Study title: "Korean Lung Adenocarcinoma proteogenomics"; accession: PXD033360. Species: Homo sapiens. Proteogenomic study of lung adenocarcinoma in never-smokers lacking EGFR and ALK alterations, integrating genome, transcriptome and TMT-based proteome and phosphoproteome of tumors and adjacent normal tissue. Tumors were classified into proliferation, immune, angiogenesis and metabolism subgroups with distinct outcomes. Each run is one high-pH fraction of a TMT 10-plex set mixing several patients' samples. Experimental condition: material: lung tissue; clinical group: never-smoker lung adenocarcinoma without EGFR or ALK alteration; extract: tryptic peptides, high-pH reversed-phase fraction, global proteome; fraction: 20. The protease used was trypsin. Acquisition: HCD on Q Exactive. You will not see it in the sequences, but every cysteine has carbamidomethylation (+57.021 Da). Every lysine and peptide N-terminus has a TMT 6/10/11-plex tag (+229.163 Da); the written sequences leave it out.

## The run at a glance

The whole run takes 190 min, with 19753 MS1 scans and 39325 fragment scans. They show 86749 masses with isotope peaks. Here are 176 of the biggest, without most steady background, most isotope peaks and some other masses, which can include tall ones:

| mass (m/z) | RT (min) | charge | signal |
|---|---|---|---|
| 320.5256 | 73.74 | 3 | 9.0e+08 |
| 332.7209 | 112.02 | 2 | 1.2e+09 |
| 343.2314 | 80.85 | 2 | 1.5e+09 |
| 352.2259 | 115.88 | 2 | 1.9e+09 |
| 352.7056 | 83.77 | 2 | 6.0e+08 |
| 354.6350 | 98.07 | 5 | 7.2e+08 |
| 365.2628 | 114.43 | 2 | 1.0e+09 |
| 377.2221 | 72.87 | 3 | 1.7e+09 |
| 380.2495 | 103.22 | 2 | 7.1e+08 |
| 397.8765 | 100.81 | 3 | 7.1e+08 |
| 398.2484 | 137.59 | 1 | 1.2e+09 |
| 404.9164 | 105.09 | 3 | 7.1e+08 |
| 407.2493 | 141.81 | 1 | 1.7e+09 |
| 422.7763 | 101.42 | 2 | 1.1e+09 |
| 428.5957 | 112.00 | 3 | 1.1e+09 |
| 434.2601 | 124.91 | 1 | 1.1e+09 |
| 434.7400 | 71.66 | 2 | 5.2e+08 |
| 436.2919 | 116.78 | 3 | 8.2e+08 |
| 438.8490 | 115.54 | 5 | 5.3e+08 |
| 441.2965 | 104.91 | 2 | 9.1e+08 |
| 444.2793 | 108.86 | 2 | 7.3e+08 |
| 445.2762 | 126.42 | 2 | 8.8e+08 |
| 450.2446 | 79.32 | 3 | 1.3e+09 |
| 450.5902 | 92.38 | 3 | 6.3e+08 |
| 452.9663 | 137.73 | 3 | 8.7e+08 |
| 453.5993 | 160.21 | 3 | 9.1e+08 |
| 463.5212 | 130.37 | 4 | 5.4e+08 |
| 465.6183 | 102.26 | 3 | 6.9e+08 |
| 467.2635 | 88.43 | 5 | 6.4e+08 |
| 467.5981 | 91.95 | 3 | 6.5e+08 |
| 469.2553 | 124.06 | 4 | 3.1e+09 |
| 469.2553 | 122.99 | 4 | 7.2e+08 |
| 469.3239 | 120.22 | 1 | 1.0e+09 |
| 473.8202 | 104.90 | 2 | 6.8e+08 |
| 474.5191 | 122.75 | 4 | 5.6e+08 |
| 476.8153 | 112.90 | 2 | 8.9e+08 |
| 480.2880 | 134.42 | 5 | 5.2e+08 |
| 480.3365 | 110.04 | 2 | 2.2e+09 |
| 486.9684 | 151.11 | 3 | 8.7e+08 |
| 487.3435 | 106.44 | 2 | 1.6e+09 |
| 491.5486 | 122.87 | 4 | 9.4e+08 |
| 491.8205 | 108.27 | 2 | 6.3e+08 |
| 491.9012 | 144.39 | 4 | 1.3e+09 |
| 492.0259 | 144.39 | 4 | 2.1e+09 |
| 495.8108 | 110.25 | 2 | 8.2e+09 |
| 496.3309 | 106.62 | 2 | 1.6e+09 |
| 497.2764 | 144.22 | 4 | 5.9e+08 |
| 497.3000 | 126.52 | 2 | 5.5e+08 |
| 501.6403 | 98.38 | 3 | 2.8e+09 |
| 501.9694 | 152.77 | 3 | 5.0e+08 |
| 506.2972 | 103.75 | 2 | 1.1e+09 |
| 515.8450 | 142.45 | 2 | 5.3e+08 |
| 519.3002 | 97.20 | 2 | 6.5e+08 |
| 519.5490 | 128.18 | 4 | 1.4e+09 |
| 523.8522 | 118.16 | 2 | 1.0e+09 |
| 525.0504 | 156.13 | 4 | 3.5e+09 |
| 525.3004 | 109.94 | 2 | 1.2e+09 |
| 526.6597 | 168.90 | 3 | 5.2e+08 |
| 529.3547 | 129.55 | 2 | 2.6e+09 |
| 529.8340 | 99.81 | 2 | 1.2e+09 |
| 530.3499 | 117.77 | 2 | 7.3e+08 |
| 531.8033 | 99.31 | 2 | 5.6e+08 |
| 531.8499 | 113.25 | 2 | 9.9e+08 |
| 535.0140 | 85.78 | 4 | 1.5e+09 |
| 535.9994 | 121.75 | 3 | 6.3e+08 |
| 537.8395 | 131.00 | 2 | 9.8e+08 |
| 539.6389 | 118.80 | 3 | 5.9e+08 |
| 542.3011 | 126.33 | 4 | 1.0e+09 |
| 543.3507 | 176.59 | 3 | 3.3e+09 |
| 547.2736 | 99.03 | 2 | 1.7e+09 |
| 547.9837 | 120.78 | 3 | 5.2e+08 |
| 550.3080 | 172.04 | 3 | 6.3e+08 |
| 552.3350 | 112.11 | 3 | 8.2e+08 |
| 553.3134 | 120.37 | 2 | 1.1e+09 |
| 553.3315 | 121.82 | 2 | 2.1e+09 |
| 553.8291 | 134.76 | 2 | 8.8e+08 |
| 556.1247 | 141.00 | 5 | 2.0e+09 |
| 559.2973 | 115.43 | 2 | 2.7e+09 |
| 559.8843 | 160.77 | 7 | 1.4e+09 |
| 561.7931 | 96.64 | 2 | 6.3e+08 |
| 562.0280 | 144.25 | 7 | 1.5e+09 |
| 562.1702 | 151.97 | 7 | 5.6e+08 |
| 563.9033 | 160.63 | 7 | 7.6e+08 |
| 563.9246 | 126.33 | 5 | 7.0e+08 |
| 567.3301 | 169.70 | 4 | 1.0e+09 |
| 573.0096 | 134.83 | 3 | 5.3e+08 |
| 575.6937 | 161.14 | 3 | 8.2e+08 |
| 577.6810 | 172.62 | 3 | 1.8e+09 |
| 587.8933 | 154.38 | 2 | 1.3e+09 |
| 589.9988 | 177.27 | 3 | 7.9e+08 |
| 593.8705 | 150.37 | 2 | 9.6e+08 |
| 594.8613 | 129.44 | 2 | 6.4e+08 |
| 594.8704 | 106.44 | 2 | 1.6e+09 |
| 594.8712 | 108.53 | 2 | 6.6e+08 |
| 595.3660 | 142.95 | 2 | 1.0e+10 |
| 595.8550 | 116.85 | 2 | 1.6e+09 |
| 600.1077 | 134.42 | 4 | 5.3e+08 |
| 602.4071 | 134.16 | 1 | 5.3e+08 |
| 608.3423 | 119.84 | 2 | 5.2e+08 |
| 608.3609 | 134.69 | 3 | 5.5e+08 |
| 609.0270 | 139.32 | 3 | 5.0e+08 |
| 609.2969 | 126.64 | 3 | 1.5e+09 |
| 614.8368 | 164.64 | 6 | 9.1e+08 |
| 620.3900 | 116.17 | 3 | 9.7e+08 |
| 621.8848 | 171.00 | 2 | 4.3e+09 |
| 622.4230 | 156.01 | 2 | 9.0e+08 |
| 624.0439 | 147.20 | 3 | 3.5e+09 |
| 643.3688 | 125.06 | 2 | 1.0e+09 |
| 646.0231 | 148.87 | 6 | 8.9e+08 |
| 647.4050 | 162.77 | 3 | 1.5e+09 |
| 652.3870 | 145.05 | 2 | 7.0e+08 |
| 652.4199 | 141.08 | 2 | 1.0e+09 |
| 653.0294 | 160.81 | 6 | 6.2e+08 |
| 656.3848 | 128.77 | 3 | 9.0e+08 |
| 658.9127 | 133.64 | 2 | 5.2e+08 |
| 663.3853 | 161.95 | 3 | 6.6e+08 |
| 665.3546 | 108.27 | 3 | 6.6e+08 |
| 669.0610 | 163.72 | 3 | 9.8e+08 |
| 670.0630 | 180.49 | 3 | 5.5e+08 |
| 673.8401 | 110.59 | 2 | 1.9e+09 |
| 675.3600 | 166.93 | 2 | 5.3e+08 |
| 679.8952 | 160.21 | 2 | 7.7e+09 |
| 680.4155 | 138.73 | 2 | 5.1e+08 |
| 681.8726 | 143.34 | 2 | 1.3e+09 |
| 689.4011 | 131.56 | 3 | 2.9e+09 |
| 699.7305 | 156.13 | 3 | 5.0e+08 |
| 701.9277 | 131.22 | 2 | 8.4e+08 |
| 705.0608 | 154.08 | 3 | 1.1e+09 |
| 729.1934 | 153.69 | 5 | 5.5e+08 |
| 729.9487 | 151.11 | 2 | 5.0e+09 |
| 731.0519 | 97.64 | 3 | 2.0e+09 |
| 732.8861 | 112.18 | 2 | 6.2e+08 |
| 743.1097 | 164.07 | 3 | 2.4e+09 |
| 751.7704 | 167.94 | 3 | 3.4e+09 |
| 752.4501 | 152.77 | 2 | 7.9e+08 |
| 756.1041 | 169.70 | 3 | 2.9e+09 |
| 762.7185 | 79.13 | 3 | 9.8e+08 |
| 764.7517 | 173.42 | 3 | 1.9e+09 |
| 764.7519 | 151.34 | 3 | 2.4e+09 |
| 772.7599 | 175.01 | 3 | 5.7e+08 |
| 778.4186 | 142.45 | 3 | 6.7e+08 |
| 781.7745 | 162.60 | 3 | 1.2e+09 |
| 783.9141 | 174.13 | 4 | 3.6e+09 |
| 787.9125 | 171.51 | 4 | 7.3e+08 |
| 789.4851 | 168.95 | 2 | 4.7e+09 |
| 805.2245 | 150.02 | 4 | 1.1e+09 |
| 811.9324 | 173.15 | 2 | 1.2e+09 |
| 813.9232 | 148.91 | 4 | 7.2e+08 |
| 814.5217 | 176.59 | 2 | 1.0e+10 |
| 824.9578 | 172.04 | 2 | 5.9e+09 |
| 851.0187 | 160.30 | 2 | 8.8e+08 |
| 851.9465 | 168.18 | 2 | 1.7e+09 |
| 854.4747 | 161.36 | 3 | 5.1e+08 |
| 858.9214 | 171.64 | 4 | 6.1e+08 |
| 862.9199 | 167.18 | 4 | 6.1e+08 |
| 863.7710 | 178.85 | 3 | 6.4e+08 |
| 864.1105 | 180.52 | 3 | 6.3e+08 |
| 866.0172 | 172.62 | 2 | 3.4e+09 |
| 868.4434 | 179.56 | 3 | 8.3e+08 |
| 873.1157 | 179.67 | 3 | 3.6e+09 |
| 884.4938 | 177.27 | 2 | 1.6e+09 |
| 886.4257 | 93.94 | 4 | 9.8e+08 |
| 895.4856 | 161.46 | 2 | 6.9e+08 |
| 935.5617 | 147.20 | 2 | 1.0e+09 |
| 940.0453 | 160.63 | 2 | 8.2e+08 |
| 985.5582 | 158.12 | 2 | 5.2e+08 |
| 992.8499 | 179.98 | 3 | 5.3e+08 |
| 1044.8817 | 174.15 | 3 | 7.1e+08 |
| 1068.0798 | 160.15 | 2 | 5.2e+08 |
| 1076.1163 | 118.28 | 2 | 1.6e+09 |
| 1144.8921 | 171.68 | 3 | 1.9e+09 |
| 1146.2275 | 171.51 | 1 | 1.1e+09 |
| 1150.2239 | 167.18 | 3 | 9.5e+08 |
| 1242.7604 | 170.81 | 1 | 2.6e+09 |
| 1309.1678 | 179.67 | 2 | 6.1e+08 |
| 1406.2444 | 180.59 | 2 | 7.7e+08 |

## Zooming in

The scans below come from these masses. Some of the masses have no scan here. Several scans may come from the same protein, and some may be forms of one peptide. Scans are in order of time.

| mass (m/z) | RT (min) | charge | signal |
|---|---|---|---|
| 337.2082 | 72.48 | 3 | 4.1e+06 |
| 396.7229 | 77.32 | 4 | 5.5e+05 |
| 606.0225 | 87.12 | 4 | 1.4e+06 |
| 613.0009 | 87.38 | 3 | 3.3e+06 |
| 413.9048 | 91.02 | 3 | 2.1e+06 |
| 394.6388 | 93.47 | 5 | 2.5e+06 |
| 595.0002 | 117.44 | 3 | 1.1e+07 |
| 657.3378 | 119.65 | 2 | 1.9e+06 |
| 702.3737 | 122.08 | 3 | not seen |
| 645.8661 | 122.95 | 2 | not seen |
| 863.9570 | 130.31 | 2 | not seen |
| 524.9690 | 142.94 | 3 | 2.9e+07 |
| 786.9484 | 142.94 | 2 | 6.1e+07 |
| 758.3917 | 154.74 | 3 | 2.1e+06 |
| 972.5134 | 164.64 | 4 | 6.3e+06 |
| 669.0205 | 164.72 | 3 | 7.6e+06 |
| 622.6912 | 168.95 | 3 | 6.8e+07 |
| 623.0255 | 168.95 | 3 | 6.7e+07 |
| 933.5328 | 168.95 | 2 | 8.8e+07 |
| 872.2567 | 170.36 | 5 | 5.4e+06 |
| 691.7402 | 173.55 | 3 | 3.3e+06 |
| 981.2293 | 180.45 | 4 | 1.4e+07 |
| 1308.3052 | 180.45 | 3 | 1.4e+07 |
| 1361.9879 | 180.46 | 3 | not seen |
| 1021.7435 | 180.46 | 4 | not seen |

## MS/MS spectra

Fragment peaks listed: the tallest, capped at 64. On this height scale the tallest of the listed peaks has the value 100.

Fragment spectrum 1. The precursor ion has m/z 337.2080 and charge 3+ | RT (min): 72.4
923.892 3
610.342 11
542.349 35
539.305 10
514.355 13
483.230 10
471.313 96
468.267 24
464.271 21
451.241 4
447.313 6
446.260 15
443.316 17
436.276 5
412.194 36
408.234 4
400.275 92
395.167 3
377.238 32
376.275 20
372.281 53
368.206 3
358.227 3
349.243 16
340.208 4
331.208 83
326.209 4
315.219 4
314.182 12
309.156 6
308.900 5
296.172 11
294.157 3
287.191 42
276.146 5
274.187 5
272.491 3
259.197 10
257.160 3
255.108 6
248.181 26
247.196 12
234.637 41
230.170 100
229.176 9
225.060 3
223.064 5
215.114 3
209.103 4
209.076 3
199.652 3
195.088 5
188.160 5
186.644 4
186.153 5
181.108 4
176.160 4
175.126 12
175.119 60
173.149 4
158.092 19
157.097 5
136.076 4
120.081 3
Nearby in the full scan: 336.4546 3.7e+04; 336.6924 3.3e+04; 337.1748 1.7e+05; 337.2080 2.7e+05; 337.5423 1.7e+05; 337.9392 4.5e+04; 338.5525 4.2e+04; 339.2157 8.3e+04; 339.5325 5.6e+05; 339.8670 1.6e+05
Hits:
- GIAAHGVR | very strong
Protein: Integrator complex subunit 7 (INTS7, Q9NVH2)
Assigned peaks:
* 175.119 = y_1
* 274.187 = y_2
* 331.208 = y_3
* 468.267 = y_4
* 234.637 = y_4++
* 539.305 = y_5
* 610.342 = y_6
* 287.191 = b_1
* 400.275 = b_2
* 471.313 = b_3
* 542.349 = b_4
* 340.208 = b_5++
* 158.092 = y_1-NH3
* 257.160 = y_2-NH3
* 314.182 = y_3-NH3
* 451.241 = y_4-NH3
* 259.197 = a_1
* 372.281 = a_2
* 443.316 = a_3
* 514.355 = a_4
* 157.097 = internal-GV
* 181.108 = internal-AH-CO
* 195.088 = internal-HG
* 209.103 = internal-AH
* 294.157 = internal-HGV
* 230.170 = intact tag

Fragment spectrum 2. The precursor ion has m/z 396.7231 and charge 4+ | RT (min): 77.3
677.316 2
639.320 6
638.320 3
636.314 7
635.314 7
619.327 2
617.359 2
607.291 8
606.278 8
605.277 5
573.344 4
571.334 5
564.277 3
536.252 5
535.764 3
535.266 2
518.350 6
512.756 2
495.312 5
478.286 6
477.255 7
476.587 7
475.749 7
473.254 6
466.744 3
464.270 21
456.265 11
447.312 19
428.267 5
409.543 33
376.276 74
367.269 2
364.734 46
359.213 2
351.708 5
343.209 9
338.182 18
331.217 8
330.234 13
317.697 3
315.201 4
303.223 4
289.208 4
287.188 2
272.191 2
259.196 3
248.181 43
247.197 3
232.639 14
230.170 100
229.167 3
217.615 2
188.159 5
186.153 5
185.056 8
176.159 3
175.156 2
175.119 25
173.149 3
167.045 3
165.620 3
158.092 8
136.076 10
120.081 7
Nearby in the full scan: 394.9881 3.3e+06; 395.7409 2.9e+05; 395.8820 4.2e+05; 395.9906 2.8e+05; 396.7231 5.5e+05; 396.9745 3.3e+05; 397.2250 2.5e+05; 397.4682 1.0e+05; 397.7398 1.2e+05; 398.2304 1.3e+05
Hits:
- TFRECERK | strong
Protein: Ankyrin repeat domain-containing protein 27 (ANKRD27, Q96NW4)
Assigned peaks:
* 376.276 = y_1
* 475.749 = y_5++
* 331.217 = b_1
* 478.286 = b_2
* 317.697 = b_3++
* 466.744 = y_5-H2O++
* 617.359 = b_3-NH3
* 303.223 = a_1
* 120.081 = imm F
* 230.170 = intact tag

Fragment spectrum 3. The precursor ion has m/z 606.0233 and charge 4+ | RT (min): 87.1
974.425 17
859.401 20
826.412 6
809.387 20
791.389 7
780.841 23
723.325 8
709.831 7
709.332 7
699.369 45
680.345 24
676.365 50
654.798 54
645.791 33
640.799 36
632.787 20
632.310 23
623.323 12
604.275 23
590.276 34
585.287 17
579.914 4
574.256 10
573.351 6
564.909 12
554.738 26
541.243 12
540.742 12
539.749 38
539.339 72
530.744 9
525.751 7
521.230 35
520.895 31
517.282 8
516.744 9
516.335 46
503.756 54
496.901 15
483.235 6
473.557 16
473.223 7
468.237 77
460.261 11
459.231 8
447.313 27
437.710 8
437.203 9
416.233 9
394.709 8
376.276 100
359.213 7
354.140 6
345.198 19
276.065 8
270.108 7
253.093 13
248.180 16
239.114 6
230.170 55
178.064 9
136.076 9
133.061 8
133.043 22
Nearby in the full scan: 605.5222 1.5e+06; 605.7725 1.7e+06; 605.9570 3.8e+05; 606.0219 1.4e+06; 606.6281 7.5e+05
Hits:
- DATDRCCVTHDCCYK isolated at M+2 | very strong
Protein: Phospholipase A2, membrane associated (PLA2G2A, P14555)
Assigned peaks:
* 376.276 = y_1
* 539.339 = y_2
* 699.369 = y_3
* 859.401 = y_4
* 974.425 = y_5
* 345.198 = b_1
* 416.233 = b_2
* 517.282 = b_3
* 632.310 = b_4
* 394.709 = b_5++
* 554.738 = b_7++
* 604.275 = b_8++
* 654.798 = b_9++
* 723.325 = b_10++
* 780.841 = b_11++
* 520.895 = b_11+++
* 645.791 = b_9-H2O++
* 354.140 = internal-THD
* 133.043 = imm C(cam)
* 136.076 = imm Y
* 230.170 = intact tag
* 521.230 = b_11+++ M+1

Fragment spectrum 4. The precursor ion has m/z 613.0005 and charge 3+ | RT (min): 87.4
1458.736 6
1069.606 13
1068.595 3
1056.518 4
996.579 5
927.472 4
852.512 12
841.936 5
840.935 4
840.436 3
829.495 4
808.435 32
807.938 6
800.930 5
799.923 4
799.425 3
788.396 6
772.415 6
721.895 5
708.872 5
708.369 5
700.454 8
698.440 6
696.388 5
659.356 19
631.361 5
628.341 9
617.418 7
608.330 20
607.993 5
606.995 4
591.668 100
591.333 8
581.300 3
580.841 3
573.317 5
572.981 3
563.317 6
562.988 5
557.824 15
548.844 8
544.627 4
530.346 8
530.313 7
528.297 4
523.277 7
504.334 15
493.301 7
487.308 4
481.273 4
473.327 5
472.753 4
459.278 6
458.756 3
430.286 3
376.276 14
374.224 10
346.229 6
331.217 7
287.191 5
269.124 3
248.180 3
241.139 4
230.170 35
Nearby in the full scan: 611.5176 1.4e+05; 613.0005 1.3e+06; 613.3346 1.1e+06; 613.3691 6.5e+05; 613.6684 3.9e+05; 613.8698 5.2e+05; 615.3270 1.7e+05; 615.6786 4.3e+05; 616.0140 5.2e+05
Hits:
- TQAEEREM[Oxidation]IQK | very strong
Protein: AP-1 complex subunit gamma-1 (AP1G1, O43747)
Assigned peaks:
* 376.276 = y_1
* 504.334 = y_2
* 617.418 = y_3
* 331.217 = b_1
* 459.278 = b_2
* 530.313 = b_3
* 659.356 = b_4
* 788.396 = b_5
* 472.753 = b_6++
* 487.308 = y_2-NH3
* 700.454 = y_4-CH4SO
* 829.495 = y_5-CH4SO
* 927.472 = b_6-NH3
* 1056.518 = b_7-NH3
* 631.361 = a_4
* 591.668 = prec-CH4SO+++
* 606.995 = prec-H2O+++
* 230.170 = intact tag

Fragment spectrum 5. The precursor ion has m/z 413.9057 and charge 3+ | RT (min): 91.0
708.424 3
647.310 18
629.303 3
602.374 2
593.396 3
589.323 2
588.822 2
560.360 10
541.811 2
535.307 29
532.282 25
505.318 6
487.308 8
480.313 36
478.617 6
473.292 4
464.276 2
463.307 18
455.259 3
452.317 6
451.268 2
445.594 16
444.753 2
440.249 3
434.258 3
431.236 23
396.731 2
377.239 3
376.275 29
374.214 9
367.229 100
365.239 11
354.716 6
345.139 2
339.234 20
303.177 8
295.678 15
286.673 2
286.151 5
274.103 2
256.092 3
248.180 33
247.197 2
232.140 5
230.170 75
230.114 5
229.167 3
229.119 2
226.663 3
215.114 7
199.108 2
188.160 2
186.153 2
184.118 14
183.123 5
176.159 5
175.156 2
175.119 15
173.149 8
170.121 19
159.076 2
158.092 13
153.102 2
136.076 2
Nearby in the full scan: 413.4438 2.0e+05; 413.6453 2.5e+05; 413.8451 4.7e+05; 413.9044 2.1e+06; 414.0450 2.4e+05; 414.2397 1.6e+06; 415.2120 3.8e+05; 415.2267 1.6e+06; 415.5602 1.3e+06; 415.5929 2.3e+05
Hits:
- HILDTGAAGR | very strong
Protein: Protein disulfide-isomerase A6 (PDIA6, Q15084)
Assigned peaks:
* 175.119 = y_1
* 232.140 = y_2
* 303.177 = y_3
* 374.214 = y_4
* 431.236 = y_5
* 532.282 = y_6
* 647.310 = y_7
* 367.229 = b_1
* 184.118 = b_1++
* 480.313 = b_2
* 593.396 = b_3
* 708.424 = b_4
* 354.716 = b_4++
* 158.092 = y_1-NH3
* 215.114 = y_2-NH3
* 286.151 = y_3-NH3
* 629.303 = y_7-H2O
* 339.234 = a_1
* 452.317 = a_2
* 159.076 = internal-TG
* 229.119 = internal-LD
* 230.114 = internal-TGA
* 256.092 = internal-DTG-H2O
* 274.103 = internal-DTG
* 345.139 = internal-DTGA
* 230.170 = intact tag

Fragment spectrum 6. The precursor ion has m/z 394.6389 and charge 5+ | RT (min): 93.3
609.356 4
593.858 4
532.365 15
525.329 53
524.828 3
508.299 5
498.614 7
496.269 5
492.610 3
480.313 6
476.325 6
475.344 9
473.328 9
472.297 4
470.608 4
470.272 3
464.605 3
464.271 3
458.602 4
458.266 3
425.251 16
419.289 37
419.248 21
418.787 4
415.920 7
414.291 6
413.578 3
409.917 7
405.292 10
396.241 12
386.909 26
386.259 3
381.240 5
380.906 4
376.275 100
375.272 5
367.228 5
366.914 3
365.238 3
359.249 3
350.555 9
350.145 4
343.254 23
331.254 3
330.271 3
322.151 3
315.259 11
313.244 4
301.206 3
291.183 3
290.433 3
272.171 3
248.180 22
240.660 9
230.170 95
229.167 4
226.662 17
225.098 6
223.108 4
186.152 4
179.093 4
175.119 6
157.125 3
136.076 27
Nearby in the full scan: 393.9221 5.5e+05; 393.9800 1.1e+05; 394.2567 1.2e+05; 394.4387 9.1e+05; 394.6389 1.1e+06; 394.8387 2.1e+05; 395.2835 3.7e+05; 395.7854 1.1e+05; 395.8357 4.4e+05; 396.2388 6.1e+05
Hits:
- IHKPDHSYGVK isolated at M+1 | very strong
Protein: Collagen alpha-6(VI) chain (COL6A6, A6NMZ7)
Assigned peaks:
* 376.275 = y_1
* 475.344 = y_2
* 532.365 = y_3
* 343.254 = b_1
* 480.313 = b_2
* 240.660 = b_2++
* 419.289 = b_3++
* 525.329 = b_5++
* 350.555 = b_5+++
* 593.858 = b_6++
* 396.241 = b_6+++
* 425.251 = b_7+++
* 498.614 = b_9+++
* 359.249 = y_1-NH3
* 315.259 = a_1
* 225.098 = internal-HS
* 350.145 = internal-PDH
* 136.076 = imm Y
* 230.170 = intact tag

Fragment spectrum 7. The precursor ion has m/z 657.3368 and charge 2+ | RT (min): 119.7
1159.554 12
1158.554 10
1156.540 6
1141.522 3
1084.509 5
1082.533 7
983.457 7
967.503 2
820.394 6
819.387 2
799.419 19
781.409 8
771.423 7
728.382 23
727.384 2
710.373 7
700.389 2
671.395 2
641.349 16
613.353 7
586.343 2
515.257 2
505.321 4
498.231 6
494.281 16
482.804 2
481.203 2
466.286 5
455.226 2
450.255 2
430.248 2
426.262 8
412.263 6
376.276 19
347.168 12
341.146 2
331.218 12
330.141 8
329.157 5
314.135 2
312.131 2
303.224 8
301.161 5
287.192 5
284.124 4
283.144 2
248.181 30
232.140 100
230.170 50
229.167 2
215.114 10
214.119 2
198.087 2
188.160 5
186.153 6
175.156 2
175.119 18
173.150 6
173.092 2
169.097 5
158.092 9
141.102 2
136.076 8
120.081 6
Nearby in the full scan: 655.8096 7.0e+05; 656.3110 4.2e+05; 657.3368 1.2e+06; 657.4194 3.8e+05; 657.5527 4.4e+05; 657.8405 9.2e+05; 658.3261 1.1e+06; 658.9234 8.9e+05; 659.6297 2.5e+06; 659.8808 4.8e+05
Hits:
- TYFSAPAN[Deamidated]GR | very strong
Protein: Collagen alpha-6(VI) chain (COL6A6, A6NMZ7)
Assigned peaks:
* 175.119 = y_1
* 232.140 = y_2
* 347.168 = y_3
* 515.257 = y_5
* 820.394 = y_8
* 983.457 = y_9
* 331.218 = b_1
* 494.281 = b_2
* 641.349 = b_3
* 728.382 = b_4
* 799.419 = b_5
* 967.503 = b_7
* 1082.533 = b_8
* 158.092 = y_1-NH3
* 215.114 = y_2-NH3
* 329.157 = y_3-H2O
* 330.141 = y_3-NH3
* 498.231 = y_5-NH3
* 710.373 = b_4-H2O
* 781.409 = b_5-H2O
* 303.224 = a_1
* 466.286 = a_2
* 613.353 = a_3
* 700.389 = a_4
* 771.423 = a_5
* 141.102 = internal-AP-CO
* 169.097 = internal-AP
* 284.124 = internal-PAN[Deamidated]
* 341.146 = internal-PAN[Deamidated]G
* 120.081 = imm F
* 136.076 = imm Y
* 230.170 = intact tag

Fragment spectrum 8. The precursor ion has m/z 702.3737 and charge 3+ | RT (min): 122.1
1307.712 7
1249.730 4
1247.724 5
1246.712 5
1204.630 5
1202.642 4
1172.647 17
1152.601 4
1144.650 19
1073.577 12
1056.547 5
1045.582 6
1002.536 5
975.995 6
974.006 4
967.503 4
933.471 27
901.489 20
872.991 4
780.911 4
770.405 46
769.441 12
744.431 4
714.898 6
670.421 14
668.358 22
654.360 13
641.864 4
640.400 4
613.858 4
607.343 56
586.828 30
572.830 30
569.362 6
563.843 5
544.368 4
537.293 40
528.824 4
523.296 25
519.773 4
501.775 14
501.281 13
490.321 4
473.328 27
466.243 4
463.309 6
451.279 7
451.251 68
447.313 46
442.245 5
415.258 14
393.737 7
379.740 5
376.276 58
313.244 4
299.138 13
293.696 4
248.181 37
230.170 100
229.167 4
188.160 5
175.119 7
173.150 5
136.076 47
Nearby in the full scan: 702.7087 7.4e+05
Hits:
- SLRAEDTAVYYCAK | very strong
Protein: Immunoglobulin heavy variable 3-23 (IGHV3-23, P01764) (or a close relative)
Assigned peaks:
* 376.276 = y_1
* 447.313 = y_2
* 607.343 = y_3
* 770.405 = y_4
* 933.471 = y_5
* 1204.630 = y_8
* 293.696 = b_3++
* 393.737 = b_5++
* 901.489 = b_6
* 451.251 = b_6++
* 1002.536 = b_7
* 501.775 = b_7++
* 1073.577 = b_8
* 537.293 = b_8++
* 1172.647 = b_9
* 586.828 = b_9++
* 668.358 = b_10++
* 569.362 = b_3-NH3
* 640.400 = b_4-NH3
* 769.441 = b_5-NH3
* 442.245 = b_6-H2O++
* 1056.547 = b_8-NH3
* 1045.582 = a_8
* 1144.650 = a_9
* 136.076 = imm Y
* 230.170 = intact tag

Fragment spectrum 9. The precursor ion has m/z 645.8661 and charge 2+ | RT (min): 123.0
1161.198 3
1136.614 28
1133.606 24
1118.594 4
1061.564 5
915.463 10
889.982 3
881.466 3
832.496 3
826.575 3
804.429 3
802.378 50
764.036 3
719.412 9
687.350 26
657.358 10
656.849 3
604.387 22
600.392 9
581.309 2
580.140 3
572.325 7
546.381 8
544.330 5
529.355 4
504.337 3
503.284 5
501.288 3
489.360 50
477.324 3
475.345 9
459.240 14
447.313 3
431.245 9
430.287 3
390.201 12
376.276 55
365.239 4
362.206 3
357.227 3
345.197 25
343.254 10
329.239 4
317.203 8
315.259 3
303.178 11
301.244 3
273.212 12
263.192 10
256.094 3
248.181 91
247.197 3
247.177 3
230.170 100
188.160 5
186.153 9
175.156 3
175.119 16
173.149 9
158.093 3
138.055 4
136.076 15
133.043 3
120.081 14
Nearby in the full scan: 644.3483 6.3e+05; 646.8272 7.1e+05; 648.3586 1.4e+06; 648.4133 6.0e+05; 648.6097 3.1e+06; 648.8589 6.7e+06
Hits:
- DNLDDIK | very strong
Protein: Interferon-induced protein 44-like (IFI44L, Q53G44)
Assigned peaks:
* 376.276 = y_1
* 489.360 = y_2
* 604.387 = y_3
* 719.412 = y_4
* 832.496 = y_5
* 345.197 = b_1
* 459.240 = b_2
* 572.325 = b_3
* 687.350 = b_4
* 802.378 = b_5
* 915.463 = b_6
* 317.203 = a_1
* 431.245 = a_2
* 544.330 = a_3
* 230.170 = intact tag

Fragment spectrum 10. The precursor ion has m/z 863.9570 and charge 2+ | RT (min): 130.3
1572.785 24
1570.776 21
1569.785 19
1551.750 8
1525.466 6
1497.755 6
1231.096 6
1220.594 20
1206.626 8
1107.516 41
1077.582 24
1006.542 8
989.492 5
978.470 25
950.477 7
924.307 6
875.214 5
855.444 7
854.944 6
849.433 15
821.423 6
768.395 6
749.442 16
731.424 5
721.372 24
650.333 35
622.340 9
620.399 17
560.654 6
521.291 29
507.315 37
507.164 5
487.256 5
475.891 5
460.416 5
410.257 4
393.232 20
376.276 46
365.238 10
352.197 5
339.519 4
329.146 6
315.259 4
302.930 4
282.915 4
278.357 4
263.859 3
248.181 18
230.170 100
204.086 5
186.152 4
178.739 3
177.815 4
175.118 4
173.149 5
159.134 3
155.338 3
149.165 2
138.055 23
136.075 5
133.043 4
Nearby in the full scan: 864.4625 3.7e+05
Hits:
- YQEAQEEIMK | very strong
Protein: Ankycorbin (RAI14, Q9P0K7)
Assigned peaks:
* 376.276 = y_1
* 507.315 = y_2
* 620.399 = y_3
* 749.442 = y_4
* 1006.542 = y_6
* 1077.582 = y_7
* 1206.626 = y_8
* 393.232 = b_1
* 521.291 = b_2
* 650.333 = b_3
* 721.372 = b_4
* 849.433 = b_5
* 978.470 = b_6
* 1107.516 = b_7
* 1220.594 = b_8
* 731.424 = y_4-H2O
* 365.238 = a_1
* 622.340 = a_3
* 950.477 = a_6
* 854.944 = prec-H2O++
* 855.444 = prec-NH3++
* 329.146 = internal-QEA
* 136.075 = imm Y
* 230.170 = intact tag

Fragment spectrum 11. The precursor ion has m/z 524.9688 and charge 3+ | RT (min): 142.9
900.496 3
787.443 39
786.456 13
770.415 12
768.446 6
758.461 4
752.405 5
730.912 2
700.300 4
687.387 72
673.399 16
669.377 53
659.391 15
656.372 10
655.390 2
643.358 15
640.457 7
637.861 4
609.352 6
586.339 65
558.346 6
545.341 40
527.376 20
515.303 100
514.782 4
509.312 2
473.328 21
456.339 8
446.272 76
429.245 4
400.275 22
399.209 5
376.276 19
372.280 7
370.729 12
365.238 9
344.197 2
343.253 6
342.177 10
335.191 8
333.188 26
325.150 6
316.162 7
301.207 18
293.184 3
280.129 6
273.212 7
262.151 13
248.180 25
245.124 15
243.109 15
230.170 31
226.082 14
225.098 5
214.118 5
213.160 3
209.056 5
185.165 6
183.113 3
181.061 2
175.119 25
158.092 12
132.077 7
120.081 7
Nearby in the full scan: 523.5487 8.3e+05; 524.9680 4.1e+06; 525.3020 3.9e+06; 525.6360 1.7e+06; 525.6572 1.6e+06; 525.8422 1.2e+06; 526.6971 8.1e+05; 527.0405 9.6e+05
Hits:
- AVDATVNQVLASR | very strong
Protein: Protein disulfide-isomerase A6 (PDIA6, Q15084)
Assigned peaks:
* 175.119 = y_1
* 262.151 = y_2
* 333.188 = y_3
* 446.272 = y_4
* 545.341 = y_5
* 673.399 = y_6
* 787.443 = y_7
* 301.207 = b_1
* 400.275 = b_2
* 515.303 = b_3
* 586.339 = b_4
* 687.387 = b_5
* 786.456 = b_6
* 900.496 = b_7
* 158.092 = y_1-NH3
* 245.124 = y_2-NH3
* 316.162 = y_3-NH3
* 429.245 = y_4-NH3
* 655.390 = y_6-H2O
* 656.372 = y_6-NH3
* 770.415 = y_7-NH3
* 669.377 = b_5-H2O
* 768.446 = b_6-H2O
* 273.212 = a_1
* 372.280 = a_2
* 558.346 = a_4
* 659.391 = a_5
* 758.461 = a_6
* 185.165 = internal-VL-CO
* 213.160 = internal-VL
* 214.118 = internal-VN
* 243.109 = internal-NQ
* 342.177 = internal-VNQ
* 230.170 = intact tag

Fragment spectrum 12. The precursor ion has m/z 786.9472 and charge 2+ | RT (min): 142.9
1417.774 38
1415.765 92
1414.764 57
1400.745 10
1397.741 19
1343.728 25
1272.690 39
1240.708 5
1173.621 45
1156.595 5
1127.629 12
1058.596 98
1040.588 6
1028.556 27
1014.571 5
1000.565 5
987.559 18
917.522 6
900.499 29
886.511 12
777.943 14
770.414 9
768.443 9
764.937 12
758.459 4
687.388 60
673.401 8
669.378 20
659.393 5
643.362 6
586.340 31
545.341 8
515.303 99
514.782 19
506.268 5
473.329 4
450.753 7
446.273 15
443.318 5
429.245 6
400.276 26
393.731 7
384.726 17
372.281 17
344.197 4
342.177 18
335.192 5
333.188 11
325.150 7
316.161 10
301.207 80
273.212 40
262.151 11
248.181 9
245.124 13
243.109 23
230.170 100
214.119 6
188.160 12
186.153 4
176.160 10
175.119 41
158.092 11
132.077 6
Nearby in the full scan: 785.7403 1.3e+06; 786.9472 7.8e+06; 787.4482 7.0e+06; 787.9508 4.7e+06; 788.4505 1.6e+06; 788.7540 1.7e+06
The same neutral mass as scan 11, at another charge and at about the same time. Recurring here: that scan's b_5, b_7, y_1, y_2, y_3, y_4, y_5 and y_6.
Hits:
- AVDATVNQVLASR | very strong
Protein: Protein disulfide-isomerase A6 (PDIA6, Q15084)
Assigned peaks:
* 175.119 = y_1
* 262.151 = y_2
* 333.188 = y_3
* 446.273 = y_4
* 545.341 = y_5
* 673.401 = y_6
* 886.511 = y_8
* 987.559 = y_9
* 1058.596 = y_10
* 1173.621 = y_11
* 1272.690 = y_12
* 301.207 = b_1
* 400.276 = b_2
* 515.303 = b_3
* 586.340 = b_4
* 687.388 = b_5
* 900.499 = b_7
* 1028.556 = b_8
* 1127.629 = b_9
* 1240.708 = b_10
* 158.092 = y_1-NH3
* 245.124 = y_2-NH3
* 316.161 = y_3-NH3
* 429.245 = y_4-NH3
* 770.414 = y_7-NH3
* 1040.588 = y_10-H2O
* 1156.595 = y_11-NH3
* 669.378 = b_5-H2O
* 768.443 = b_6-H2O
* 273.212 = a_1
* 372.281 = a_2
* 659.393 = a_5
* 1000.565 = a_8
* 777.943 = prec-H2O++
* 214.119 = internal-VN
* 243.109 = internal-NQ
* 342.177 = internal-VNQ
* 230.170 = intact tag

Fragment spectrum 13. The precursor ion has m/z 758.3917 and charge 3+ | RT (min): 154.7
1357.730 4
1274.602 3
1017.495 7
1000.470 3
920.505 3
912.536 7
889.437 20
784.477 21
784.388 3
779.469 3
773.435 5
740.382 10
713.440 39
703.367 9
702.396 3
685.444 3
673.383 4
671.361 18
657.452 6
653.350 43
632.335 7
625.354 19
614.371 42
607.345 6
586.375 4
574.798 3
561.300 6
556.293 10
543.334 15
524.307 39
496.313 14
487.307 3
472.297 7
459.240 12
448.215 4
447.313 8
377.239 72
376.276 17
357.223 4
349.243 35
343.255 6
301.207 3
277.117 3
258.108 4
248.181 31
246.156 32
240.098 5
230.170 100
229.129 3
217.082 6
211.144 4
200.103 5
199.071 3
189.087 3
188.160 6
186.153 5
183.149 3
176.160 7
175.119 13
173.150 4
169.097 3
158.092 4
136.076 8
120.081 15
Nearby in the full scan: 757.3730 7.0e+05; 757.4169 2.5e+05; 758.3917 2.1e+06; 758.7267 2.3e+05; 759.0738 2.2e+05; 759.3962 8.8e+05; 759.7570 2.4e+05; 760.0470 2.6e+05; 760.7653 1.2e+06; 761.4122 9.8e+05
Hits:
- LEAAVAQSEQQGEAALSDAR | very strong
Protein: Keratin, type II cuticular Hb3 (KRT83, P78385) (or a close relative), a common contaminant
Assigned peaks:
* 175.119 = y_1
* 246.156 = y_2
* 448.215 = y_4
* 561.300 = y_5
* 632.335 = y_6
* 703.367 = y_7
* 889.437 = y_9
* 1017.495 = y_10
* 1274.602 = y_12
* 343.255 = b_1
* 472.297 = b_2
* 543.334 = b_3
* 614.371 = b_4
* 713.440 = b_5
* 784.477 = b_6
* 912.536 = b_7
* 158.092 = y_1-NH3
* 229.129 = y_2-NH3
* 1000.470 = y_10-NH3
* 586.375 = a_4
* 685.444 = a_5
* 240.098 = internal-GEA-H2O
* 258.108 = internal-GEA
* 230.170 = intact tag

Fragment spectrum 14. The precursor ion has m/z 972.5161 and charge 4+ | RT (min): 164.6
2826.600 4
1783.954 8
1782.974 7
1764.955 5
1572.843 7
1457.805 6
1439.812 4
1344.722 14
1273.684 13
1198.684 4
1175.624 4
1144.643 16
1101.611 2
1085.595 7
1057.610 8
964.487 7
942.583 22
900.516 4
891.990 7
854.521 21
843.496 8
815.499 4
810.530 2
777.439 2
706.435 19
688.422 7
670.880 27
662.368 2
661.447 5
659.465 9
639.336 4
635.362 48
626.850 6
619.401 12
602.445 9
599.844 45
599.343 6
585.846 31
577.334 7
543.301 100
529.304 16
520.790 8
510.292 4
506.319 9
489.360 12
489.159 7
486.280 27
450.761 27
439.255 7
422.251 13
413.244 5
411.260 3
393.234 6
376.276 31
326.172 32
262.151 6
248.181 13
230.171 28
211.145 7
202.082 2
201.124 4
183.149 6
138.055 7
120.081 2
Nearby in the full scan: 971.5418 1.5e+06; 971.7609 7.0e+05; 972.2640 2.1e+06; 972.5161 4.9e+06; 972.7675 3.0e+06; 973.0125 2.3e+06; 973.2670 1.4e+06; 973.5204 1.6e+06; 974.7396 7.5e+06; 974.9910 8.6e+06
Hits:
- YLLSHGANIAAVNSDGDLPLDLAESDAM[Oxidation]EGLLK | strong
Protein: Protein phosphatase 1 regulatory subunit 12C (PPP1R12C, Q9BZL4)
Assigned peaks:
* 376.276 = y_1
* 489.360 = y_2
* 602.445 = y_3
* 659.465 = y_4
* 393.234 = b_1
* 506.319 = b_2
* 619.401 = b_3
* 706.435 = b_4
* 843.496 = b_5
* 422.251 = b_5++
* 900.516 = b_6
* 450.761 = b_6++
* 486.280 = b_7++
* 1085.595 = b_8
* 543.301 = b_8++
* 1198.684 = b_9
* 599.844 = b_9++
* 635.362 = b_10++
* 670.880 = b_11++
* 1439.812 = b_12
* 777.439 = b_13++
* 964.487 = b_17++
* 942.583 = y_7-CH4SO
* 1057.610 = y_8-CH4SO
* 1144.643 = y_9-CH4SO
* 1273.684 = y_10-CH4SO
* 1344.722 = y_11-CH4SO
* 1457.805 = y_12-CH4SO
* 1572.843 = y_13-CH4SO
* 1782.974 = y_15-CH4SO
* 688.422 = b_4-H2O
* 413.244 = b_5-H2O++
* 626.850 = b_10-NH3++
* 662.368 = b_11-NH3++
* 815.499 = a_5
* 183.149 = internal-LP-CO
* 201.124 = internal-LS
* 202.082 = internal-NS
* 211.145 = internal-LP
* 326.172 = internal-DLP
* 439.255 = internal-DLPL
* 510.292 = internal-PLDLA
* 639.336 = internal-PLDLAE
* 230.171 = intact tag

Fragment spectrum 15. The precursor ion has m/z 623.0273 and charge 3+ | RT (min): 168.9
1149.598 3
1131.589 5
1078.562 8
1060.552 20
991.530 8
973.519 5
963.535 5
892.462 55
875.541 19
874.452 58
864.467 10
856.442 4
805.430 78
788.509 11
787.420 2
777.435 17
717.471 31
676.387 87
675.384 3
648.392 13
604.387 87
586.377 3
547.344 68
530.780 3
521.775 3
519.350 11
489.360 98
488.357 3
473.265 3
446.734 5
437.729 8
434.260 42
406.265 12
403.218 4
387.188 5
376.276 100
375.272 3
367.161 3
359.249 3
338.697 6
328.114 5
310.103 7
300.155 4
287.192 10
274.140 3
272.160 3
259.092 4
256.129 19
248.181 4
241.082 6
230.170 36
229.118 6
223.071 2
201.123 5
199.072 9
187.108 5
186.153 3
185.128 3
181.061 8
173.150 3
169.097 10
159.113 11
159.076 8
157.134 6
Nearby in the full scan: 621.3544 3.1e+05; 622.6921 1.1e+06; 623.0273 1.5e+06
Hits:
- GFLEESVSALDIK isolated at M+1 | very strong
Protein: Collagen alpha-6(VI) chain (COL6A6, A6NMZ7)
Assigned peaks:
* 376.276 = y_1
* 489.360 = y_2
* 604.387 = y_3
* 717.471 = y_4
* 788.509 = y_5
* 875.541 = y_6
* 287.192 = b_1
* 434.260 = b_2
* 547.344 = b_3
* 676.387 = b_4
* 805.430 = b_5
* 892.462 = b_6
* 991.530 = b_7
* 1078.562 = b_8
* 1149.598 = b_9
* 359.249 = y_1-NH3
* 586.377 = y_3-H2O
* 787.420 = b_5-H2O
* 874.452 = b_6-H2O
* 973.519 = b_7-H2O
* 1060.552 = b_8-H2O
* 1131.589 = b_9-H2O
* 406.265 = a_2
* 519.350 = a_3
* 648.392 = a_4
* 777.435 = a_5
* 864.467 = a_6
* 963.535 = a_7
* 157.134 = internal-AL-CO
* 159.076 = internal-SA
* 159.113 = internal-SV-CO
* 169.097 = internal-SV-H2O
* 185.128 = internal-AL
* 187.108 = internal-SV
* 201.123 = internal-LD-CO
* 229.118 = internal-LD
* 241.082 = internal-EE-H2O
* 256.129 = internal-SVS-H2O
* 259.092 = internal-EE
* 272.160 = internal-SAL
* 274.140 = internal-SVS
* 300.155 = internal-ALD
* 387.188 = internal-SALD
* 230.170 = intact tag

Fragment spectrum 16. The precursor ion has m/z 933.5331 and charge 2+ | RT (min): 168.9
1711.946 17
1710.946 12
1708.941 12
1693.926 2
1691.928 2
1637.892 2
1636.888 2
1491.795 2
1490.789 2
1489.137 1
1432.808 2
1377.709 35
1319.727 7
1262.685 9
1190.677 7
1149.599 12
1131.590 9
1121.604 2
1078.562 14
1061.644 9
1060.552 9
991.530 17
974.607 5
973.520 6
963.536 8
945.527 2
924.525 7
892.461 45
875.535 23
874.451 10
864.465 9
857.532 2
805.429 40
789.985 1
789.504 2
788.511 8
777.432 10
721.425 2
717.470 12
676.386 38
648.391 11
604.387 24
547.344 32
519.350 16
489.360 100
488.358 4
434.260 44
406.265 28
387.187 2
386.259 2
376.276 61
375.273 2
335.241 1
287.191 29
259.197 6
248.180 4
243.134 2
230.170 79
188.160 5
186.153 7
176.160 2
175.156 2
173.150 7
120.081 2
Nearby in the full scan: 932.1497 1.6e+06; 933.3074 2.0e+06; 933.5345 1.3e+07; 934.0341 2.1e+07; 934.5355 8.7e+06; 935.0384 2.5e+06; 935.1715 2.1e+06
Hits:
- GFLEESVSALDIK | very strong
Protein: Collagen alpha-6(VI) chain (COL6A6, A6NMZ7)
Assigned peaks:
* 376.276 = y_1
* 489.360 = y_2
* 604.387 = y_3
* 717.470 = y_4
* 788.511 = y_5
* 875.535 = y_6
* 974.607 = y_7
* 1061.644 = y_8
* 1190.677 = y_9
* 1319.727 = y_10
* 1432.808 = y_11
* 287.191 = b_1
* 434.260 = b_2
* 547.344 = b_3
* 676.386 = b_4
* 805.429 = b_5
* 892.461 = b_6
* 991.530 = b_7
* 1078.562 = b_8
* 1149.599 = b_9
* 1262.685 = b_10
* 1377.709 = b_11
* 1490.789 = b_12
* 857.532 = y_6-H2O
* 874.451 = b_6-H2O
* 973.520 = b_7-H2O
* 1060.552 = b_8-H2O
* 1131.590 = b_9-H2O
* 259.197 = a_1
* 406.265 = a_2
* 519.350 = a_3
* 648.391 = a_4
* 777.432 = a_5
* 864.465 = a_6
* 963.536 = a_7
* 1121.604 = a_9
* 924.525 = prec-H2O++
* 243.134 = internal-LE
* 387.187 = internal-SALD
* 120.081 = imm F
* 230.170 = intact tag
* 1491.795 = b_12 M+1

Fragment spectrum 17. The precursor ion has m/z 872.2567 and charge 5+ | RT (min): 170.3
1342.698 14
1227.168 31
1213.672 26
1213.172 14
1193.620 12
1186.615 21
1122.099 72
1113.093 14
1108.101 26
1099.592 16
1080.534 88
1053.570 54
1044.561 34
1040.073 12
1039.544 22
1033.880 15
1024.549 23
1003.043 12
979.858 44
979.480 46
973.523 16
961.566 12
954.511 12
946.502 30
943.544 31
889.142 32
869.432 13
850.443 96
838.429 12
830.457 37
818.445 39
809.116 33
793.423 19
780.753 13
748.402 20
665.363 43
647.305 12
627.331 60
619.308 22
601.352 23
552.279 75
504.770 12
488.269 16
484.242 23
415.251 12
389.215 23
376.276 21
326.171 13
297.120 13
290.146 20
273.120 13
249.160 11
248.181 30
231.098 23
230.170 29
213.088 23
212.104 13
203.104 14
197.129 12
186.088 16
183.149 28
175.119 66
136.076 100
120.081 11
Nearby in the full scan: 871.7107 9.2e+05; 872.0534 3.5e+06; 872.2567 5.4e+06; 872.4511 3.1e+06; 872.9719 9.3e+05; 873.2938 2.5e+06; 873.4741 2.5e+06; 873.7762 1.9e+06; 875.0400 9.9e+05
Hits:
- NGSITQIPILTM[Oxidation]PNDDITHPIPDLTGYITEGQIYVDR isolated at M+1 | weak
- NGSITQIP[Oxidation]ILTMPNDDITHPIPDLTGYITEGQIYVDR isolated at M+1 | very weak
- NGSITQIPILTMP[Oxidation]NDDITHPIPDLTGYITEGQIYVDR isolated at M+1 | very weak
- NGSITQIPILTMPNDDITHP[Oxidation]IPDLTGYITEGQIYVDR isolated at M+1 | very weak
Too few site-determining ions to place the modification firmly.
Protein: V-type proton ATPase subunit B, brain isoform (ATP6V1B2, P21281), if the peptide is right
Assigned peaks (first sequence):
* 175.119 = y_1
* 290.146 = y_2
* 389.215 = y_3
* 552.279 = y_4
* 665.363 = y_5
* 793.423 = y_6
* 850.443 = y_7
* 979.480 = y_8
* 1080.534 = y_9
* 1193.620 = y_10
* 488.269 = b_3
* 601.352 = b_4
* 830.457 = b_6
* 943.544 = b_7
* 273.120 = y_2-NH3
* 326.171 = internal-IPD
* 484.242 = internal-PDLTG
* 647.305 = internal-PDLTGY
* 136.076 = imm Y
* 230.170 = intact tag

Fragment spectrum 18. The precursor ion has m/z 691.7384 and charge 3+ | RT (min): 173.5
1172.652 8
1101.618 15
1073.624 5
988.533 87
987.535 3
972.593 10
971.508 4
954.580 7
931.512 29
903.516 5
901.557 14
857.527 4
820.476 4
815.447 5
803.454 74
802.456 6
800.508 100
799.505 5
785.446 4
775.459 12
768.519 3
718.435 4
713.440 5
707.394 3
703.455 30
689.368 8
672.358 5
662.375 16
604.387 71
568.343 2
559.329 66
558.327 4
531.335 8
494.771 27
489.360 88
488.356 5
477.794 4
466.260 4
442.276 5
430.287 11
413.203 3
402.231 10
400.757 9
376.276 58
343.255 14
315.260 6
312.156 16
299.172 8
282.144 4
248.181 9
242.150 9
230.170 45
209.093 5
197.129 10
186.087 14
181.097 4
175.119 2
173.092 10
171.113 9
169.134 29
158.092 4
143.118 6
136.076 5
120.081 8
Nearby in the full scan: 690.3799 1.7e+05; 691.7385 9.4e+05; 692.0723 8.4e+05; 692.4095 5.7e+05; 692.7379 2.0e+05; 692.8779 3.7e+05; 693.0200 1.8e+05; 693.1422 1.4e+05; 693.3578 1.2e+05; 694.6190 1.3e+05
Hits:
- ISEMIQGLATPVDLK | very strong
Protein: Integrator complex subunit 7 (INTS7, Q9NVH2)
Assigned peaks:
* 376.276 = y_1
* 489.360 = y_2
* 604.387 = y_3
* 703.455 = y_4
* 800.508 = y_5
* 400.757 = y_5++
* 901.557 = y_6
* 972.593 = y_7
* 343.255 = b_1
* 430.287 = b_2
* 559.329 = b_3
* 803.454 = b_5
* 931.512 = b_6
* 988.533 = b_7
* 1101.618 = b_8
* 1172.652 = b_9
* 442.276 = y_6-H2O++
* 954.580 = y_7-H2O
* 477.794 = y_7-H2O++
* 672.358 = b_4-H2O
* 785.446 = b_5-H2O
* 971.508 = b_7-NH3
* 315.260 = a_1
* 531.335 = a_3
* 775.459 = a_5
* 903.516 = a_6
* 1073.624 = a_8
* 143.118 = internal-GL-CO
* 158.092 = internal-QG-CO
* 169.134 = internal-PV-CO
* 171.113 = internal-GL
* 173.092 = internal-AT
* 186.087 = internal-QG
* 197.129 = internal-PV
* 242.150 = internal-IQ
* 299.172 = internal-IQG
* 312.156 = internal-PVD
* 413.203 = internal-TPVD
* 230.170 = intact tag

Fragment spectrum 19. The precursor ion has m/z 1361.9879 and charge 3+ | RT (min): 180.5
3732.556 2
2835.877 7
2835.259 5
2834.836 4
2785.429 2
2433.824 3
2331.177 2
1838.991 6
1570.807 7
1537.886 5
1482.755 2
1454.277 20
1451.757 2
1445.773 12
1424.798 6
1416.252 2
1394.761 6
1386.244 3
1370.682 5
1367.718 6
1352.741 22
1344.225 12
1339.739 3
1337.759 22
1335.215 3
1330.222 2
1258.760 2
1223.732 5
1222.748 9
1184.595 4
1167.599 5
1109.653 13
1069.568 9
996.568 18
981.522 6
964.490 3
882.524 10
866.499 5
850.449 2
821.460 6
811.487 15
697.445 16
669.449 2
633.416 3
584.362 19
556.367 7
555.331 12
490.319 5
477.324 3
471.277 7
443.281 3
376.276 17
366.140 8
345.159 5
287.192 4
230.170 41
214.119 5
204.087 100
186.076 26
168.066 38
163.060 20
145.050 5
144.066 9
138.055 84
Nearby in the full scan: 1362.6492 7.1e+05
Hits:
- GPSLLNANLLDSLWDTFQN[Glycan:HexNAc2Hex6]K isolated at M+1 | strong
Protein: Collagen alpha-6(VI) chain (COL6A6, A6NMZ7)
Assigned peaks:
* 376.276 = y_1
* 490.319 = y_2
* 866.499 = y_5
* 981.522 = y_6
* 1167.599 = y_7
* 1367.718 = y_9
* 1482.755 = y_10
* 287.192 = b_1
* 471.277 = b_3
* 584.362 = b_4
* 697.445 = b_5
* 811.487 = b_6
* 882.524 = b_7
* 996.568 = b_8
* 1109.653 = b_9
* 1222.748 = b_10
* 1337.759 = b_11
* 1424.798 = b_12
* 1537.886 = b_13
* 1838.991 = b_15
* 964.490 = y_6-NH3
* 443.281 = a_3
* 556.367 = a_4
* 669.449 = a_5
* 138.055 = ox HexNAc fragment
* 144.066 = ox HexNAc fragment
* 168.066 = ox HexNAc-2H2O
* 186.076 = ox HexNAc-H2O
* 204.087 = ox HexNAc
* 366.140 = ox HexHexNAc
* 1352.741 = Y0++
* 1454.277 = Y1++
* 230.170 = intact tag

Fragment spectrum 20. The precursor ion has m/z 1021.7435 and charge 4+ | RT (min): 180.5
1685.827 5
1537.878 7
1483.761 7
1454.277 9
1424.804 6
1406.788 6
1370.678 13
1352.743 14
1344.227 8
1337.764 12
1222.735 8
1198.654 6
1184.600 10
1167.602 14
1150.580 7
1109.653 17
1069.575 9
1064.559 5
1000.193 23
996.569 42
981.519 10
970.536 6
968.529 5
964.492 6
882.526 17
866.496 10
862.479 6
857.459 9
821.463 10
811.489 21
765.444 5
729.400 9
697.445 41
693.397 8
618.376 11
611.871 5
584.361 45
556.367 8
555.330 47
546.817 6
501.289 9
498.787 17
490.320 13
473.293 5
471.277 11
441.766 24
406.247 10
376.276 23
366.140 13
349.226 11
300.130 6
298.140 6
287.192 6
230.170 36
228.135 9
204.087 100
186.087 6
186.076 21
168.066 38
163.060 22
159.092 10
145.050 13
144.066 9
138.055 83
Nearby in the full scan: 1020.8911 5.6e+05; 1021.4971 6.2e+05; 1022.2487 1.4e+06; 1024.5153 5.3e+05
Hits:
- GPSLLNANLLDSLWDTFQN[Glycan:HexNAc2Hex6]K isolated at M+1 | strong
Protein: Collagen alpha-6(VI) chain (COL6A6, A6NMZ7)
Assigned peaks:
* 376.276 = y_1
* 490.320 = y_2
* 618.376 = y_3
* 765.444 = y_4
* 866.496 = y_5
* 981.519 = y_6
* 1167.602 = y_7
* 287.192 = b_1
* 471.277 = b_3
* 584.361 = b_4
* 697.445 = b_5
* 811.489 = b_6
* 882.526 = b_7
* 996.569 = b_8
* 1109.653 = b_9
* 1222.735 = b_10
* 1337.764 = b_11
* 1424.804 = b_12
* 1537.878 = b_13
* 473.293 = y_2-NH3
* 964.492 = y_6-NH3
* 1150.580 = y_7-NH3
* 1406.788 = b_12-H2O
* 556.367 = a_4
* 138.055 = ox HexNAc fragment
* 144.066 = ox HexNAc fragment
* 168.066 = ox HexNAc-2H2O
* 186.076 = ox HexNAc-H2O
* 204.087 = ox HexNAc
* 366.140 = ox HexHexNAc
* 1352.743 = Y0++
* 1454.277 = Y1++
* 186.087 = internal-NA
* 228.135 = internal-LN
* 300.130 = internal-NAN
* 159.092 = imm W
* 230.170 = intact tag

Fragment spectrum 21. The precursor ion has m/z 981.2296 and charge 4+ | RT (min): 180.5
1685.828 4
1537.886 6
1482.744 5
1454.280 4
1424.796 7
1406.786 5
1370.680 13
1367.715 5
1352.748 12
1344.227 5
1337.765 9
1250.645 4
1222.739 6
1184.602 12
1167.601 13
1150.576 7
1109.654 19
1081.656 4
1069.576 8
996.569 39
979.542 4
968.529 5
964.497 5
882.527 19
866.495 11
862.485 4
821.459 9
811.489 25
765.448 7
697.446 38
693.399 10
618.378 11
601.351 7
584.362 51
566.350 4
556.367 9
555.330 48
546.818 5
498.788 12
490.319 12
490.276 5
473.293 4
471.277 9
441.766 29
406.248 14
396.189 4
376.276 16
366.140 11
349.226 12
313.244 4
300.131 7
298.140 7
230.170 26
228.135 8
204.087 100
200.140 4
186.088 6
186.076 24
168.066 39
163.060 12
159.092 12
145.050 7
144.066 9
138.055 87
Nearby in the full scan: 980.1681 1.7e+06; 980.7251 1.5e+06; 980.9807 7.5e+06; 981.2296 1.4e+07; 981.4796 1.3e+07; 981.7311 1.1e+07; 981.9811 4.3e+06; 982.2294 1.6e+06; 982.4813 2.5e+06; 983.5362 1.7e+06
Hits:
- GPSLLNANLLDSLWDTFQN[Glycan:HexNAc2Hex5]K isolated at M+1 | strong
Protein: Collagen alpha-6(VI) chain (COL6A6, A6NMZ7)
Assigned peaks:
* 376.276 = y_1
* 490.319 = y_2
* 618.378 = y_3
* 765.448 = y_4
* 866.495 = y_5
* 1167.601 = y_7
* 1367.715 = y_9
* 1482.744 = y_10
* 471.277 = b_3
* 584.362 = b_4
* 697.446 = b_5
* 811.489 = b_6
* 882.527 = b_7
* 996.569 = b_8
* 1109.654 = b_9
* 1222.739 = b_10
* 1337.765 = b_11
* 1424.796 = b_12
* 1537.886 = b_13
* 473.293 = y_2-NH3
* 601.351 = y_3-NH3
* 964.497 = y_6-NH3
* 1150.576 = y_7-NH3
* 566.350 = b_4-H2O
* 979.542 = b_8-NH3
* 1406.786 = b_12-H2O
* 556.367 = a_4
* 1081.656 = a_9
* 138.055 = ox HexNAc fragment
* 144.066 = ox HexNAc fragment
* 168.066 = ox HexNAc-2H2O
* 186.076 = ox HexNAc-H2O
* 204.087 = ox HexNAc
* 366.140 = ox HexHexNAc
* 1352.748 = Y0++
* 1454.280 = Y1++
* 186.088 = internal-NA
* 200.140 = internal-LN-CO
* 228.135 = internal-LN
* 300.131 = internal-NAN
* 159.092 = imm W
* 230.170 = intact tag

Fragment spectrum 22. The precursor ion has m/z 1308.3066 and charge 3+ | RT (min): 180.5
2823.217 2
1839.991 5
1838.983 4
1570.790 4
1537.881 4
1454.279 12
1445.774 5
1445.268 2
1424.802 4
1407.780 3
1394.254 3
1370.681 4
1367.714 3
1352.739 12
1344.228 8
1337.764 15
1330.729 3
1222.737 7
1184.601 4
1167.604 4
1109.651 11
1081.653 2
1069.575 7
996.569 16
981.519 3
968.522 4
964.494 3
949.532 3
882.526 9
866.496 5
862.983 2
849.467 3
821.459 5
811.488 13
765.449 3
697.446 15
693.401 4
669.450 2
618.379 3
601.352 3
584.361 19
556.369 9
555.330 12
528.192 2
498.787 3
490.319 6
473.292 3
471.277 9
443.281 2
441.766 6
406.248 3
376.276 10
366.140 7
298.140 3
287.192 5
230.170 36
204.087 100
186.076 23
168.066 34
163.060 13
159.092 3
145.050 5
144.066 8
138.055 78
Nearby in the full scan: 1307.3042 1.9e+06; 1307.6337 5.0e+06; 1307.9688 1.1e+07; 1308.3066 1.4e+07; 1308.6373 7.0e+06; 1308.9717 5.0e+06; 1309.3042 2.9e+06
Hits:
- GPSLLNANLLDSLWDTFQN[Glycan:HexNAc2Hex5]K isolated at M+2 | strong
Protein: Collagen alpha-6(VI) chain (COL6A6, A6NMZ7)
Assigned peaks:
* 376.276 = y_1
* 490.319 = y_2
* 618.379 = y_3
* 765.449 = y_4
* 866.496 = y_5
* 981.519 = y_6
* 1167.604 = y_7
* 1367.714 = y_9
* 287.192 = b_1
* 471.277 = b_3
* 584.361 = b_4
* 697.446 = b_5
* 811.488 = b_6
* 882.526 = b_7
* 996.569 = b_8
* 1109.651 = b_9
* 1222.737 = b_10
* 1337.764 = b_11
* 1424.802 = b_12
* 1537.881 = b_13
* 1838.983 = b_15
* 473.292 = y_2-NH3
* 601.352 = y_3-NH3
* 849.467 = y_5-NH3
* 964.494 = y_6-NH3
* 1407.780 = b_12-NH3
* 443.281 = a_3
* 556.369 = a_4
* 669.450 = a_5
* 1081.653 = a_9
* 138.055 = ox HexNAc fragment
* 144.066 = ox HexNAc fragment
* 168.066 = ox HexNAc-2H2O
* 186.076 = ox HexNAc-H2O
* 204.087 = ox HexNAc
* 366.140 = ox HexHexNAc
* 528.192 = ox Hex2HexNAc
* 1352.739 = Y0++
* 1454.279 = Y1++
* 159.092 = imm W
* 230.170 = intact tag
* 1839.991 = b_15 M+1

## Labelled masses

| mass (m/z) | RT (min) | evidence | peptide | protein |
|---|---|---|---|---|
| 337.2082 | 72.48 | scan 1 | GIAAHGVR | INTS7 |
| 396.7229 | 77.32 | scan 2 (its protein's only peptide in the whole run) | TFRECERK | ANKRD27 (rests on one peptide) |
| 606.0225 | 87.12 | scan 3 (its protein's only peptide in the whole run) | DATDRCCVTHDCCYK isolated at M+2 | PLA2G2A (rests on one peptide) |
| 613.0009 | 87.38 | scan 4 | TQAEEREM[Oxidation]IQK | AP1G1 |
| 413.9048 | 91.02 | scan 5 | HILDTGAAGR | PDIA6 |
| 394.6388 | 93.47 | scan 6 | IHKPDHSYGVK isolated at M+1 | COL6A6 |
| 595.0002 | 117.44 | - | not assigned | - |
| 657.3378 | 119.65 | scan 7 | TYFSAPAN[Deamidated]GR | COL6A6 |
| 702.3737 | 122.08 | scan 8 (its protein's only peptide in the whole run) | SLRAEDTAVYYCAK | IGHV3-23 (or a close relative) (rests on one peptide) |
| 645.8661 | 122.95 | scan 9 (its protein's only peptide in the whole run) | DNLDDIK | IFI44L (rests on one peptide) |
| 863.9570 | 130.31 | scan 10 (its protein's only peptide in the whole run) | YQEAQEEIMK | RAI14 (rests on one peptide) |
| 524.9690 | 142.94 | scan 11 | AVDATVNQVLASR | PDIA6 |
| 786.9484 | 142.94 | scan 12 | AVDATVNQVLASR | PDIA6 |
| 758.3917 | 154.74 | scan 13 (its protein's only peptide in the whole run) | LEAAVAQSEQQGEAALSDAR | KRT83 (or a close relative), a contaminant (rests on one peptide) |
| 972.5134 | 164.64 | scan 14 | YLLSHGANIAAVNSDGDLPLDLAESDAM[Oxidation]EGLLK | PPP1R12C |
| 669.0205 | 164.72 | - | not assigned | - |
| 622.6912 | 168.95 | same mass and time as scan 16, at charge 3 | GFLEESVSALDIK | COL6A6 |
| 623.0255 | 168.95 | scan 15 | GFLEESVSALDIK isolated at M+1 | COL6A6 |
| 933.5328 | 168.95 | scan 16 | GFLEESVSALDIK | COL6A6 |
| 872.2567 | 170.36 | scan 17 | NGSITQIPILTM[Oxidation]PNDDITHPIPDLTGYITEGQIYVDR isolated at M+1 (uncertain) | ATP6V1B2, if the peptide is right |
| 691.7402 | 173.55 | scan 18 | ISEMIQGLATPVDLK | INTS7 |
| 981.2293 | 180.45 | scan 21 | GPSLLNANLLDSLWDTFQN[Glycan:HexNAc2Hex5]K isolated at M+1 | COL6A6 |
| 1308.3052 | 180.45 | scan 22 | GPSLLNANLLDSLWDTFQN[Glycan:HexNAc2Hex5]K isolated at M+2 | COL6A6 |
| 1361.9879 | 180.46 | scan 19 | GPSLLNANLLDSLWDTFQN[Glycan:HexNAc2Hex6]K isolated at M+1 | COL6A6 |
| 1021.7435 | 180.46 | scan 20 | GPSLLNANLLDSLWDTFQN[Glycan:HexNAc2Hex6]K isolated at M+1 | COL6A6 |

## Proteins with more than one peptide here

- Scans 1 and 18: 2 peptides of Integrator complex subunit 7 (INTS7, Q9NVH2). These scans cover residues 180-194 and 358-365 of its 962 residues.
- Scans 5, 11 and 12: 2 peptides of Protein disulfide-isomerase A6 (PDIA6, Q15084). These scans cover residues 219-231 and 304-313 of its 440 residues.
- Scans 6, 7, 15, 16, 19, 20, 21 and 22: 4 peptides of Collagen alpha-6(VI) chain (COL6A6, A6NMZ7). These scans cover residues 117-126, 250-262, 1272-1291 and 2147-2157 of its 2263 residues.